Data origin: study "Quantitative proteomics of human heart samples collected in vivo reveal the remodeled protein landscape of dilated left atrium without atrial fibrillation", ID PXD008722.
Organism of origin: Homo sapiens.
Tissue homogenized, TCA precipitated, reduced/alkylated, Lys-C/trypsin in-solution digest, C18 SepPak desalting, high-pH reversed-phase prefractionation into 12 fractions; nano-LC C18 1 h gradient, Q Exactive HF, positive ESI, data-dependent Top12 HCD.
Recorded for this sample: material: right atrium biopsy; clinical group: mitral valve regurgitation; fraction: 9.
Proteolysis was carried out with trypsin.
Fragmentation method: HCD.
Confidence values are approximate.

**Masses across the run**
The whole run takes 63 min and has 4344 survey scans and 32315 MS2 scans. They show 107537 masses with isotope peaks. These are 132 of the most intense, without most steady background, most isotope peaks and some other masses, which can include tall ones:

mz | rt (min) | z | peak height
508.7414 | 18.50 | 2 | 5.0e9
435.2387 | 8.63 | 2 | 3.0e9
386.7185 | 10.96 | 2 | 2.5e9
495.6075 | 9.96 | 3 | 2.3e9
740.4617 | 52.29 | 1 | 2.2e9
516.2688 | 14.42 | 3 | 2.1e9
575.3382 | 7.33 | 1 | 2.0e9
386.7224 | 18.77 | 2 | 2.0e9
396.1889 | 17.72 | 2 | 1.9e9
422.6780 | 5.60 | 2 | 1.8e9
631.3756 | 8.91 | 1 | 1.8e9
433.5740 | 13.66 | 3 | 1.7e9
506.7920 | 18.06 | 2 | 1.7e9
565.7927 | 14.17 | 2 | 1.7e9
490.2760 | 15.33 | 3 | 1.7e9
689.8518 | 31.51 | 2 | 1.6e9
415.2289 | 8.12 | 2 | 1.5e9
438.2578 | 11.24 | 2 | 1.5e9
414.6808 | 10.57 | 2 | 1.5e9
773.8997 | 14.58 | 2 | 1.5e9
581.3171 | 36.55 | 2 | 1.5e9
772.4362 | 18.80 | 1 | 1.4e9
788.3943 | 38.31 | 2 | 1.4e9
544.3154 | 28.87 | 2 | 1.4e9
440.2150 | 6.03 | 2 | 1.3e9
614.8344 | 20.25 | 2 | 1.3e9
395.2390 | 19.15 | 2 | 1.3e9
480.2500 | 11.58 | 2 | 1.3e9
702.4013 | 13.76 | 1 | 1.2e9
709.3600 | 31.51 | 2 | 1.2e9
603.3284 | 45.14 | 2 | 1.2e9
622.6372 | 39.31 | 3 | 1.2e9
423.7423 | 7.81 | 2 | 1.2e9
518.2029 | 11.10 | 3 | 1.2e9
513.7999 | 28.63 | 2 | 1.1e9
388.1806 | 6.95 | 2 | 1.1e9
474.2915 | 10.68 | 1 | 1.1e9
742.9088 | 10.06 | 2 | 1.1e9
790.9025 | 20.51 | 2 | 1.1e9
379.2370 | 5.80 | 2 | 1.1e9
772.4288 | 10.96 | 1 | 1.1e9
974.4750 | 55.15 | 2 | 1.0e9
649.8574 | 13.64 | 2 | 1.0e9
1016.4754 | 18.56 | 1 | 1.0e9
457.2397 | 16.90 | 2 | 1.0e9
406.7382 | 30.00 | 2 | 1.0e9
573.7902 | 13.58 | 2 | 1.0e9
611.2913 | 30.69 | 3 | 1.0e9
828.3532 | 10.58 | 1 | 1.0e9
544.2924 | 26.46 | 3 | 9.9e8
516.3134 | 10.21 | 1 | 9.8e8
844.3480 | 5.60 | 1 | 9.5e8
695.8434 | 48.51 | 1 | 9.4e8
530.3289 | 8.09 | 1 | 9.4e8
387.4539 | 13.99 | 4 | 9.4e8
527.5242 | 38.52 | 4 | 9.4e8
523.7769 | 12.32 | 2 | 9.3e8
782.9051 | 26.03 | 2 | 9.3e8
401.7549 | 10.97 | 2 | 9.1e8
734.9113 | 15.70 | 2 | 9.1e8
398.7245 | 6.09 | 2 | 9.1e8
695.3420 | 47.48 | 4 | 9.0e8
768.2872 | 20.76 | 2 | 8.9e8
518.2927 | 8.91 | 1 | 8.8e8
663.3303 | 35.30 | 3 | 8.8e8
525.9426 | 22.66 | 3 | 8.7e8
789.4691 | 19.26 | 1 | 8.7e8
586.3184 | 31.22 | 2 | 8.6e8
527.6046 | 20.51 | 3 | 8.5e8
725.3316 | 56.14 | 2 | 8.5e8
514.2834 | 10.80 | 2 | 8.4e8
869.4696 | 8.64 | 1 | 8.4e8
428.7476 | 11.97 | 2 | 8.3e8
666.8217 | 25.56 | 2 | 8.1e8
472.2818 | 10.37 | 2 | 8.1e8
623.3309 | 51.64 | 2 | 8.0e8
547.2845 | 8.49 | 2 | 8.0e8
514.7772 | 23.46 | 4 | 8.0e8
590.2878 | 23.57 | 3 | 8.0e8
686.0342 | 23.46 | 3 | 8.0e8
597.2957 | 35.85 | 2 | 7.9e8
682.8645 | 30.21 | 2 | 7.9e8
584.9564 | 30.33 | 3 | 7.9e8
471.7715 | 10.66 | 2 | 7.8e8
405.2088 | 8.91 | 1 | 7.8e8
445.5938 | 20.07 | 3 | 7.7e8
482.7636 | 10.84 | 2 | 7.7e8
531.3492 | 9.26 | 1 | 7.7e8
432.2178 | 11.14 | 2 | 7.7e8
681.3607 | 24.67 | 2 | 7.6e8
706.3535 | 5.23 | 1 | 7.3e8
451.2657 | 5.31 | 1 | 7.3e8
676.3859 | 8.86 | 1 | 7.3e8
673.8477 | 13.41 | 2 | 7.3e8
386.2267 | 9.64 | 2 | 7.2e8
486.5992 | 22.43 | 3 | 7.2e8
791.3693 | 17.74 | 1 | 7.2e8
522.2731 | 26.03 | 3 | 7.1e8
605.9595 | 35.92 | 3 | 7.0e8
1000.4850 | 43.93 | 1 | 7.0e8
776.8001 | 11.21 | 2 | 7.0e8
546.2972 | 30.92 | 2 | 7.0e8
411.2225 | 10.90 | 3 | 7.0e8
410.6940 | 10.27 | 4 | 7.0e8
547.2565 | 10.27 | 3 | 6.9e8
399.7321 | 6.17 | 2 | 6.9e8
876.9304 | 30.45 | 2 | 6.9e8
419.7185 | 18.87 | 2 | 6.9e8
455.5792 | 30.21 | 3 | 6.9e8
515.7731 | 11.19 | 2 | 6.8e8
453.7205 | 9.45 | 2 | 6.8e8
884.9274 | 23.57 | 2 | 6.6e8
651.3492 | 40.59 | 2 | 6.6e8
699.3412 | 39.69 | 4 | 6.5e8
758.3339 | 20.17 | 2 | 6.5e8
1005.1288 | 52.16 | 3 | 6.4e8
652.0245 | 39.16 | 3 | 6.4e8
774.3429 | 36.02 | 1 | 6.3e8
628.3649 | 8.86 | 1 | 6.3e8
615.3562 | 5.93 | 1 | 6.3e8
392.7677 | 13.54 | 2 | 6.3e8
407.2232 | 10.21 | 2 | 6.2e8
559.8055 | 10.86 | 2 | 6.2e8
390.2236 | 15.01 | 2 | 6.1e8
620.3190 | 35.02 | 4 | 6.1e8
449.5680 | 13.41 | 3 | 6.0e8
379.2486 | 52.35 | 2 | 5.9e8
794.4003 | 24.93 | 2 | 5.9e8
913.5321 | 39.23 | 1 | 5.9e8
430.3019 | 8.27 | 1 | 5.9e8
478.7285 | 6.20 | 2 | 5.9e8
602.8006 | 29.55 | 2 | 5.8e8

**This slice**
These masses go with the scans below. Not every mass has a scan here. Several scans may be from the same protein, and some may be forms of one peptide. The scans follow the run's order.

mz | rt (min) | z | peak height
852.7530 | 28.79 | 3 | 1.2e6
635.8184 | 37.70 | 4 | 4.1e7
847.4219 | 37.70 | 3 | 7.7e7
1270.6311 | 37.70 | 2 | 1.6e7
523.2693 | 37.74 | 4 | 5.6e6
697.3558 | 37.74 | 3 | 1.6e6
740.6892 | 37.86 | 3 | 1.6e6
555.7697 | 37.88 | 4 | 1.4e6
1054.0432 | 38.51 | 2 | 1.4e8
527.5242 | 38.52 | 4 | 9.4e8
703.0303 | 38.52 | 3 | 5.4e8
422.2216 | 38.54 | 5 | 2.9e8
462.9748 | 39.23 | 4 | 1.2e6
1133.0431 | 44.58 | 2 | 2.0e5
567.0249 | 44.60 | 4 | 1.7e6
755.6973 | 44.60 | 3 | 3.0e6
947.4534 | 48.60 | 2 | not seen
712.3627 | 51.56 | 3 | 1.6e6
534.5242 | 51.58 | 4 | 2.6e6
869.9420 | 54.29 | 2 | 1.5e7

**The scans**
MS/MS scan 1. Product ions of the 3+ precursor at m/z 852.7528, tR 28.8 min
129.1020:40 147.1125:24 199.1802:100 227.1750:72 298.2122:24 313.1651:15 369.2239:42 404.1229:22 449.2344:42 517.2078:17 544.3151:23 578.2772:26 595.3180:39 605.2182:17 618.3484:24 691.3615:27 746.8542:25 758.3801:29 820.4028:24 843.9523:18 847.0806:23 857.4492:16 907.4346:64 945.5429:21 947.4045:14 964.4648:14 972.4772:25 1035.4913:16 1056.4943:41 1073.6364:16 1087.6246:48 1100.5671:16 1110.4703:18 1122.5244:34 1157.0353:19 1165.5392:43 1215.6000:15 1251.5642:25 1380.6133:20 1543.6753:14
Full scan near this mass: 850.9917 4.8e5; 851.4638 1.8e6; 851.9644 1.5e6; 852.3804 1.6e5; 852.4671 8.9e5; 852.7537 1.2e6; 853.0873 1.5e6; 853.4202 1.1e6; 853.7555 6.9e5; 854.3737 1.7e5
Peak annotations:
- y1-H2O, 129.1020
- y1, 147.1125
- a2, 199.1802
- b2, 227.1750
- b3, 298.2122
- y4, 449.2344
- y5, 578.2772
- y6, 691.3615
- y7, 820.4028
- parent-NH3^3, 847.0806
- y8, 907.4346
- y16^2, 964.4648
- y9, 1035.4913
- y17-H2O^2, 1056.4943
- y10, 1122.5244
- y19-NH3^2, 1157.0353
- y19^2, 1165.5392
- y11, 1251.5642
- y12, 1380.6133
- y13, 1543.6753
Hits:
  ILAEW(ox)KQKYEESQSELESSQK - moderate, 70%
  other - very low, 30%
From: Myosin-6 (MYH6, P13533) (or a close relative), if the peptide is right

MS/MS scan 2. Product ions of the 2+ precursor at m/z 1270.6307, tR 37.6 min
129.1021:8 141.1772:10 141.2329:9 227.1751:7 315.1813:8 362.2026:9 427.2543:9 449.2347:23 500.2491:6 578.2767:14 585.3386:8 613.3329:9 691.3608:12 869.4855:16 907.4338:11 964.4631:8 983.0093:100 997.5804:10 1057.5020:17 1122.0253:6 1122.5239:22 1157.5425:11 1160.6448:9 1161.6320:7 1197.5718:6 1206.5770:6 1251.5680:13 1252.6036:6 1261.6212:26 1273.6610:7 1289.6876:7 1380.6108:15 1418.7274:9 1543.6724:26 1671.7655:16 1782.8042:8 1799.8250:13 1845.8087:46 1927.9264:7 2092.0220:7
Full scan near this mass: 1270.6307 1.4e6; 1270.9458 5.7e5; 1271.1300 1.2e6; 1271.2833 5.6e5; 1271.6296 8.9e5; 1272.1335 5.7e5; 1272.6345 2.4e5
Peak annotations:
- y1-H2O, 129.1021
- b2, 227.1751
- internal-WK, 315.1813
- y3, 362.2026
- b4, 427.2543
- y4, 449.2347
- internal-LAEW, 500.2491
- y5, 578.2767
- a5, 585.3386
- b5, 613.3329
- y6, 691.3608
- b7, 869.4855
- y8, 907.4338
- y16^2, 964.4631
- b8, 997.5804
- y17^2, 1057.5020
- y18^2, 1122.0253
- y10, 1122.5239
- y19^2, 1157.5425
- b9, 1160.6448
- b20^2, 1197.5718
- y11, 1251.5680
- parent-H2O^2, 1261.6212
- b10, 1289.6876
- y12, 1380.6108
- b11, 1418.7274
- y13, 1543.6724
- y14, 1671.7655
- y15-NH3, 1782.8042
- y15, 1799.8250
- y16, 1927.9264
- b17, 2092.0220
Hits:
  ILAEWKQKYEESQSELESSQK - very high, 99%
From: Myosin-6 (MYH6, P13533) (or a close relative)

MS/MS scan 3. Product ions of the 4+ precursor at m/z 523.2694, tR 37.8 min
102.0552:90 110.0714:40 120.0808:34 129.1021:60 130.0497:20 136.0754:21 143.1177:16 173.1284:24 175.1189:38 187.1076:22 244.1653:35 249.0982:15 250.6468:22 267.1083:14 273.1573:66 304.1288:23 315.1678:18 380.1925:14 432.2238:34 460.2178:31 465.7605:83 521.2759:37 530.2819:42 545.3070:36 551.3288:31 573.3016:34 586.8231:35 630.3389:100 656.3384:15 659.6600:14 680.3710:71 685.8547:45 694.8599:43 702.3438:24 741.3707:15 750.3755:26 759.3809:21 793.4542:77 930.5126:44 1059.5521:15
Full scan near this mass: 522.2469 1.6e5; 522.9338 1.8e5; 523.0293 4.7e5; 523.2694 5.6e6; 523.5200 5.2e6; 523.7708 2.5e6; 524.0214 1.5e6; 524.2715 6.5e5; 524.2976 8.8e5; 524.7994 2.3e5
Peak annotations:
- imm E, 102.0552
- imm H, 110.0714
- imm F, 120.0808
- imm Y, 136.0754
- y1, 175.1189
- internal-EH-H2O, 249.0982
- internal-EH, 267.1083
- internal-LEH, 380.1925
- internal-KN(-nh3)AY, 460.2178
- y7^2, 465.7605
- y8-H2O^2, 521.2759
- y8^2, 530.2819
- a5, 545.3070
- y4, 551.3288
- b5, 573.3016
- y9^2, 586.8231
- y10^2, 630.3389
- y16^3, 659.6600
- y5, 680.3710
- y11-H2O^2, 685.8547
- y11^2, 694.8599
- b6, 702.3438
- y12-H2O^2, 750.3755
- y12^2, 759.3809
- y6, 793.4542
- y7, 930.5126
- y8, 1059.5521
Hits:
  LKN(-nh3)AYEESLEHLETFKR - moderate, 70%
  other - very low, 30%
From: Myosin-6 (MYH6, P13533) (or a close relative), if the peptide is right

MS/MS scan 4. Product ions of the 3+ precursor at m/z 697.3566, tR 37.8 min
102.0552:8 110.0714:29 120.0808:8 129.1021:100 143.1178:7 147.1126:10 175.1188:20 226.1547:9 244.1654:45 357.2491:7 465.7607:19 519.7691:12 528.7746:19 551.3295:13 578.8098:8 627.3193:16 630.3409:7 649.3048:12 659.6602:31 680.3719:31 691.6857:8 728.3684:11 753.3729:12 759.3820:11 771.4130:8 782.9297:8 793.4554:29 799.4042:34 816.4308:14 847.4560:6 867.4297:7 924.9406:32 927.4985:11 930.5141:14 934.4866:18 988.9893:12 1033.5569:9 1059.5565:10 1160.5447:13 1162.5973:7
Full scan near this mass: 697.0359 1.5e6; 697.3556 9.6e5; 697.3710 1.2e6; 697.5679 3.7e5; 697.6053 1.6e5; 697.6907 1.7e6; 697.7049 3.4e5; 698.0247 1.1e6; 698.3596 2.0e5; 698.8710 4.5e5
Peak annotations:
- imm E, 102.0552
- imm H, 110.0714
- imm F, 120.0808
- y1, 175.1188
- y7^2, 465.7607
- y4, 551.3295
- y10^2, 630.3409
- b11^2, 649.3048
- y16^3, 659.6602
- y5, 680.3719
- parent-NH3^3, 691.6857
- y12^2, 759.3820
- y6, 793.4554
- y14-H2O^2, 867.4297
- y15^2, 924.9406
- y7, 930.5141
- y16^2, 988.9893
- y8, 1059.5565
- b10, 1160.5447
Hits:
  LKN(-nh3)AYEESLEHLETFKR - moderate, 70%
  other - very low, 30%
From: Myosin-6 (MYH6, P13533) (or a close relative), if the peptide is right

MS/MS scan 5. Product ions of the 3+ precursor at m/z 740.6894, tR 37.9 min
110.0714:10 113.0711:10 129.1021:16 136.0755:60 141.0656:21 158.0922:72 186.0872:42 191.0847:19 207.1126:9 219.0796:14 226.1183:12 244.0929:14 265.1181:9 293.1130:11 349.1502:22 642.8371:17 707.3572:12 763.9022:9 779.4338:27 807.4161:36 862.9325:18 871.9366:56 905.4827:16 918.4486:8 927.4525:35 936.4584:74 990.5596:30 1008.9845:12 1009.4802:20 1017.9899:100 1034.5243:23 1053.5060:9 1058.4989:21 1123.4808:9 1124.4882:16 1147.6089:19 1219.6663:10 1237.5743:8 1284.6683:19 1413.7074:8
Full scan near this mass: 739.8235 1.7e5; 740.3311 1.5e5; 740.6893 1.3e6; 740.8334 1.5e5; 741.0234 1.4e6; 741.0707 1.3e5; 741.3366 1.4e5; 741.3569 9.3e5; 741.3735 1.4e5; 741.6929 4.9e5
Peak annotations:
- imm H, 110.0714
- y1-H2O, 129.1021
- imm Y, 136.0755
- a2, 158.0922
- b2, 186.0872
- y2-H2O, 226.1183
- internal-YE-CO, 265.1181
- internal-YE, 293.1130
- b3, 349.1502
- y10^2, 642.8371
- y11^2, 707.3572
- y12^2, 763.9022
- y13^2, 807.4161
- y14-H2O^2, 862.9325
- y14^2, 871.9366
- y7, 905.4827
- y15-H2O^2, 927.4525
- y15^2, 936.4584
- y16-H2O^2, 1008.9845
- y16-NH3^2, 1009.4802
- y16^2, 1017.9899
- y8, 1034.5243
- y17^2, 1053.5060
- y9, 1147.6089
- y10, 1284.6683
- y11, 1413.7074
Hits:
  NAYEESLEHLETFKREN(-nh3)K - moderate, 70%
  other - very low, 30%
From: Myosin-6 (MYH6, P13533) (or a close relative), if the peptide is right

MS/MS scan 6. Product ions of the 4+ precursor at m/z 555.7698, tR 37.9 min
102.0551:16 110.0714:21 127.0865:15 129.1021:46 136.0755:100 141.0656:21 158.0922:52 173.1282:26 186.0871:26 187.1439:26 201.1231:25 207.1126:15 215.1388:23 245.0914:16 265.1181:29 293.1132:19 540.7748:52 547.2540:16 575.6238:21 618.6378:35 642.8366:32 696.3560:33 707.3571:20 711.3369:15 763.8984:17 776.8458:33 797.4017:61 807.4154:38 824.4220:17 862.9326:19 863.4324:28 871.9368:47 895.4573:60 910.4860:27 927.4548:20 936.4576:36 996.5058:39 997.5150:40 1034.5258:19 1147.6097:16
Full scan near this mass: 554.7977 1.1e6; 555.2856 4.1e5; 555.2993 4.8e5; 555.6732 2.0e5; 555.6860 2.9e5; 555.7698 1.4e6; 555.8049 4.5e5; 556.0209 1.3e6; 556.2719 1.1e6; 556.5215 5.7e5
Peak annotations:
- imm E, 102.0551
- imm H, 110.0714
- y1-H2O, 129.1021
- imm Y, 136.0755
- a2, 158.0922
- internal-SL-CO, 173.1282
- b2, 186.0871
- internal-SL, 201.1231
- internal-YE-CO, 265.1181
- internal-YE, 293.1132
- y10^2, 642.8366
- y11^2, 707.3571
- y12^2, 763.8984
- y13^2, 807.4154
- y14-H2O^2, 862.9326
- y14-H2O^2 13C, 863.4324
- y14^2, 871.9368
- y15-H2O^2, 927.4548
- y15^2, 936.4576
- y8, 1034.5258
- y9, 1147.6097
Hits:
  NAYEESLEHLETFKREN(-nh3)K - moderate, 65%
  other - very low, 35%
From: Myosin-6 (MYH6, P13533) (or a close relative), if the peptide is right

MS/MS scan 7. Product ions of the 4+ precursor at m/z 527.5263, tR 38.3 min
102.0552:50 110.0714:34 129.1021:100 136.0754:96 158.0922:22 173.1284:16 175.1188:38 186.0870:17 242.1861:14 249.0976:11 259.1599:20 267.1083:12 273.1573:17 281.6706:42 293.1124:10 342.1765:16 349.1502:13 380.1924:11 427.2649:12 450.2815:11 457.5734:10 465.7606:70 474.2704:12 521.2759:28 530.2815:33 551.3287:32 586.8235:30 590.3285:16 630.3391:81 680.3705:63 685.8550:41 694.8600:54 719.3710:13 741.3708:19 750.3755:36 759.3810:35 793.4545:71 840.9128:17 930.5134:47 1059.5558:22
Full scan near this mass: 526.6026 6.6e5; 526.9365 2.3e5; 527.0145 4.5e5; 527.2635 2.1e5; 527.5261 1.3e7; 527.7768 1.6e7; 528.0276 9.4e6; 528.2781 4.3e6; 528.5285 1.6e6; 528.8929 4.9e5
Peak annotations:
- imm E, 102.0552
- imm H, 110.0714
- imm Y, 136.0754
- y1-NH3, 158.0922
- y1, 175.1188
- internal-NA, 186.0870
- b2, 242.1861
- internal-EH-H2O, 249.0976
- internal-EH, 267.1083
- internal-YE, 293.1124
- internal-NAY, 349.1502
- internal-LEH, 380.1924
- b4, 427.2649
- y3, 450.2815
- y7^2, 465.7606
- y8-H2O^2, 521.2759
- y8^2, 530.2815
- y4, 551.3287
- y9^2, 586.8235
- b5, 590.3285
- y10^2, 630.3391
- y5, 680.3705
- y11-H2O^2, 685.8550
- y11^2, 694.8600
- b6, 719.3710
- y12-H2O^2, 750.3755
- y12^2, 759.3810
- y6, 793.4545
- y13^2, 840.9128
- y7, 930.5134
- y8, 1059.5558
Hits:
  LKNAYEESLEHLETFKR - very high, 99%
From: Myosin-6 (MYH6, P13533) (or a close relative)

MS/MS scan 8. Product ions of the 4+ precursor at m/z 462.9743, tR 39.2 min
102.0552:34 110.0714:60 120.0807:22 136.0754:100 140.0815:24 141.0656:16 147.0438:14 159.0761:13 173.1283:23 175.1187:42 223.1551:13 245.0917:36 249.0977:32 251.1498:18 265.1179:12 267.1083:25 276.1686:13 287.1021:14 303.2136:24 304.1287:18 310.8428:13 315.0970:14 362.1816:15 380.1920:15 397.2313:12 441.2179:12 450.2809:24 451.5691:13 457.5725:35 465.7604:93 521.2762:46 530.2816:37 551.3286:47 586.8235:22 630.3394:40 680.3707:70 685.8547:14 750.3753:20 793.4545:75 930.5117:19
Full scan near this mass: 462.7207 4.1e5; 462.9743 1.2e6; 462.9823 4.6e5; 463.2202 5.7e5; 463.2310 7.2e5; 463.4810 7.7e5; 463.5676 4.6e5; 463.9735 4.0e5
Compared with scan 7, this peptide measures about 258.21 Da lighter. Recurring here: scan 7's y4, y5, y6, y7, y7^2, y8^2, y9^2 and y10^2.
Peak annotations:
- imm E, 102.0552
- imm H, 110.0714
- imm F, 120.0807
- imm Y, 136.0754
- a2, 141.0656
- y1, 175.1187
- internal-HL-CO, 223.1551
- internal-EH-H2O, 249.0977
- internal-HL, 251.1498
- internal-EH, 267.1083
- y4^2, 276.1686
- y2, 303.2136
- a3, 304.1287
- y7^3, 310.8428
- b3-NH3, 315.0970
- y12^4, 380.1920
- y6^2, 397.2313
- y3, 450.2809
- y7^2, 465.7604
- y8-H2O^2, 521.2762
- y8^2, 530.2816
- y4, 551.3286
- y9^2, 586.8235
- y10^2, 630.3394
- y5, 680.3707
- y11-H2O^2, 685.8547
- y12-H2O^2, 750.3753
- y6, 793.4545
- y7, 930.5117
Hits:
  N(-nh3)AYEESLEHLETFKR - moderate, 70%
  other - very low, 30%
From: Myosin-6 (MYH6, P13533) (or a close relative), if the peptide is right

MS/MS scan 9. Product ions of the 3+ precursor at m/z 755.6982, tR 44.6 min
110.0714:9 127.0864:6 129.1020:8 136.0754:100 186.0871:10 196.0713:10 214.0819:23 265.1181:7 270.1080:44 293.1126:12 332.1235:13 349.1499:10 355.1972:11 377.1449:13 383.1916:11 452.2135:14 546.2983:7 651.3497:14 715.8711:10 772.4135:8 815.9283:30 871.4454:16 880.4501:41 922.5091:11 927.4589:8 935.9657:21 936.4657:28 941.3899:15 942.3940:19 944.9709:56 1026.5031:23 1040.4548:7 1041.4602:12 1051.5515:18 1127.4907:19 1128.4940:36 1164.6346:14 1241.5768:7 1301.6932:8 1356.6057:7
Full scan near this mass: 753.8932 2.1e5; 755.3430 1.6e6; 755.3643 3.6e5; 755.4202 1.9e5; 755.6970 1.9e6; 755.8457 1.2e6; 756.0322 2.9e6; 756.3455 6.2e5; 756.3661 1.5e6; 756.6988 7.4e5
Peak annotations:
- imm H, 110.0714
- y1-H2O, 129.1020
- imm Y, 136.0754
- a2, 186.0871
- b2-H2O, 196.0713
- b2, 214.0819
- internal-YE-CO, 265.1181
- internal-YE, 293.1126
- a3, 349.1499
- b3, 377.1449
- y4, 546.2983
- y10^2, 651.3497
- y11^2, 715.8711
- y12^2, 772.4135
- y13^2, 815.9283
- y14-H2O^2, 871.4454
- y14^2, 880.4501
- y7, 922.5091
- y15-H2O^2, 935.9657
- y15-NH3^2, 936.4657
- y15^2, 944.9709
- y16^2, 1026.5031
- y8, 1051.5515
- y9, 1164.6346
- y10, 1301.6932
Hits:
  (fo)-NAYEESLEHLETFKRENK - high, 85%
  other - very low, 15%
From: Myosin-6 (MYH6, P13533) (or a close relative)

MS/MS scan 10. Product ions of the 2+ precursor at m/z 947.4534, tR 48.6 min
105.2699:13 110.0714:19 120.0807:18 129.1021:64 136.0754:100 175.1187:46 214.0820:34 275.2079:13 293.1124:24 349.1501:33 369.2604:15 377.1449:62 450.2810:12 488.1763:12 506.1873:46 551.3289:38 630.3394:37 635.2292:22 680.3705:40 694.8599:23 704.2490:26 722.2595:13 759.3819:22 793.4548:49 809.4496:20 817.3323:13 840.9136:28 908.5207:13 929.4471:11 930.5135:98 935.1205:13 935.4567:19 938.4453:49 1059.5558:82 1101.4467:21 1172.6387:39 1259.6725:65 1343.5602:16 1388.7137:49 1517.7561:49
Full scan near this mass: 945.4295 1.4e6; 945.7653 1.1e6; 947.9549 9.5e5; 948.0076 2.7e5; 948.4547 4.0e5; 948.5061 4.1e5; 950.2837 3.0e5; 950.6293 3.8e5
Against scan 9, this peptide measures about 371.18 Da lighter. The peaks in common include that scan's b2 and b3. Shifted by that mass: that scan's y4 to 175.1187 (y1 here), y7 to 551.3289 (y4 here), y8 to 680.3705 (y5 here), y9 to 793.4548 (y6 here), y10 to 930.5135 (y7 here).
Peak annotations:
- imm H, 110.0714
- imm F, 120.0807
- imm Y, 136.0754
- y1, 175.1187
- b2, 214.0820
- internal-YE, 293.1124
- a3, 349.1501
- b3, 377.1449
- y3, 450.2810
- b4-H2O, 488.1763
- b4, 506.1873
- y4, 551.3289
- y10^2, 630.3394
- b5, 635.2292
- y5, 680.3705
- y11^2, 694.8599
- b6-H2O, 704.2490
- b6, 722.2595
- y12^2, 759.3819
- y6, 793.4548
- b7-H2O, 817.3323
- y13^2, 840.9136
- y7, 930.5135
- parent-H2O^2, 938.4453
- y8, 1059.5558
- b9, 1101.4467
- y9, 1172.6387
- y10, 1259.6725
- b11, 1343.5602
- y11, 1388.7137
- y12, 1517.7561
Hits:
  (fo)-NAYEESLEHLETFKR - high, 90%
From: Myosin-6 (MYH6, P13533) (or a close relative)

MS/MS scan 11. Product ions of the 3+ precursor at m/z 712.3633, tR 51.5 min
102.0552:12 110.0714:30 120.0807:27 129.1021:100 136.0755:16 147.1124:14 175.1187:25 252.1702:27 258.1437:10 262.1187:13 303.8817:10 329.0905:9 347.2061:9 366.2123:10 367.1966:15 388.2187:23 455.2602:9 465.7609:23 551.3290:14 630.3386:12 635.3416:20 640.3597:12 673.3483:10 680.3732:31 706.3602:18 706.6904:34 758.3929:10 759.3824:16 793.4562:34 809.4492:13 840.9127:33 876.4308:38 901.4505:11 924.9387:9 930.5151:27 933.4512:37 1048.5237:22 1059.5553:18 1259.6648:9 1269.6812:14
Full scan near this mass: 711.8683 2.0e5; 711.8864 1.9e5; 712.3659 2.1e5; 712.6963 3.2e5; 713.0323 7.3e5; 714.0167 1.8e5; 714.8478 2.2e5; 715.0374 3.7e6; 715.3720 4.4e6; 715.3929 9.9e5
Against scan 7, the neutral mass is about 27.99 Da heavier. The peaks in common include that scan's y5, y6, y7, y7^2, y8, y10^2, y12^2 and y13^2. Shifted by that mass: that scan's b4 to 455.2602.
Peak annotations:
- imm E, 102.0552
- imm H, 110.0714
- imm F, 120.0807
- imm Y, 136.0755
- y1, 175.1187
- b2-H2O, 252.1702
- b3-H2O, 366.2123
- b3-NH3, 367.1966
- b4, 455.2602
- y7^2, 465.7609
- y4, 551.3290
- y10^2, 630.3386
- y5, 680.3732
- parent-H2O^3, 706.3602
- parent-NH3^3, 706.6904
- y12^2, 759.3824
- y6, 793.4562
- y13^2, 840.9127
- y14^2, 876.4308
- y15-NH3^2, 924.9387
- y7, 930.5151
- y15^2, 933.4512
- y8, 1059.5553
- y10, 1259.6648
Hits:
  (fo)-LKNAYEESLEHLETFKR - high, 90%
From: Myosin-6 (MYH6, P13533) (or a close relative)

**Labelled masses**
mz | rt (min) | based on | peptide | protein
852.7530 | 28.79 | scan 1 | ILAEW(ox)KQKYEESQSELESSQK (uncertain) | MYH6 (or a close relative), if the peptide is right
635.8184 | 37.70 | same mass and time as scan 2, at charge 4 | ILAEWKQKYEESQSELESSQK | MYH6 (or a close relative)
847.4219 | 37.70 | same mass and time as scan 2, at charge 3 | ILAEWKQKYEESQSELESSQK | MYH6 (or a close relative)
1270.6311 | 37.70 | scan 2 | ILAEWKQKYEESQSELESSQK | MYH6 (or a close relative)
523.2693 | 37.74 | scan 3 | LKN(-nh3)AYEESLEHLETFKR (uncertain) | MYH6 (or a close relative), if the peptide is right
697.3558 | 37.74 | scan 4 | LKN(-nh3)AYEESLEHLETFKR (uncertain) | MYH6 (or a close relative), if the peptide is right
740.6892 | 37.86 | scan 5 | NAYEESLEHLETFKREN(-nh3)K (uncertain) | MYH6 (or a close relative), if the peptide is right
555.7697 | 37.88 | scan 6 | NAYEESLEHLETFKREN(-nh3)K (uncertain) | MYH6 (or a close relative), if the peptide is right
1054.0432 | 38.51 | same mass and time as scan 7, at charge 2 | LKNAYEESLEHLETFKR | MYH6 (or a close relative)
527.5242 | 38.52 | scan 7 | LKNAYEESLEHLETFKR | MYH6 (or a close relative)
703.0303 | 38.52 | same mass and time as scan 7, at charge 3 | LKNAYEESLEHLETFKR | MYH6 (or a close relative)
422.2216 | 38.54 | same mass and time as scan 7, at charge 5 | LKNAYEESLEHLETFKR | MYH6 (or a close relative)
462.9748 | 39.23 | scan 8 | N(-nh3)AYEESLEHLETFKR (uncertain) | MYH6 (or a close relative), if the peptide is right
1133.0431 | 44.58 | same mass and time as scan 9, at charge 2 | (fo)-NAYEESLEHLETFKRENK | MYH6 (or a close relative)
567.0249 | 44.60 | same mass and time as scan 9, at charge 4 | (fo)-NAYEESLEHLETFKRENK | MYH6 (or a close relative)
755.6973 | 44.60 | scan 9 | (fo)-NAYEESLEHLETFKRENK | MYH6 (or a close relative)
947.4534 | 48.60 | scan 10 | (fo)-NAYEESLEHLETFKR | MYH6 (or a close relative)
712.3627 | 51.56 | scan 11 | (fo)-LKNAYEESLEHLETFKR | MYH6 (or a close relative)
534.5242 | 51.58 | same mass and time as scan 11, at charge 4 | (fo)-LKNAYEESLEHLETFKR | MYH6 (or a close relative)
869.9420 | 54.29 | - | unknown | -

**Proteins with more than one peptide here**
- Scans 2, 7, 9, 10 and 11: 4 peptides of Myosin-6 (MYH6, P13533). These scans cover residues 1454-1474 and 1486-1505 of its 1939 residues. Each could also come from a close relative. Scans 1, 3, 4, 5, 6 and 8 may belong here too.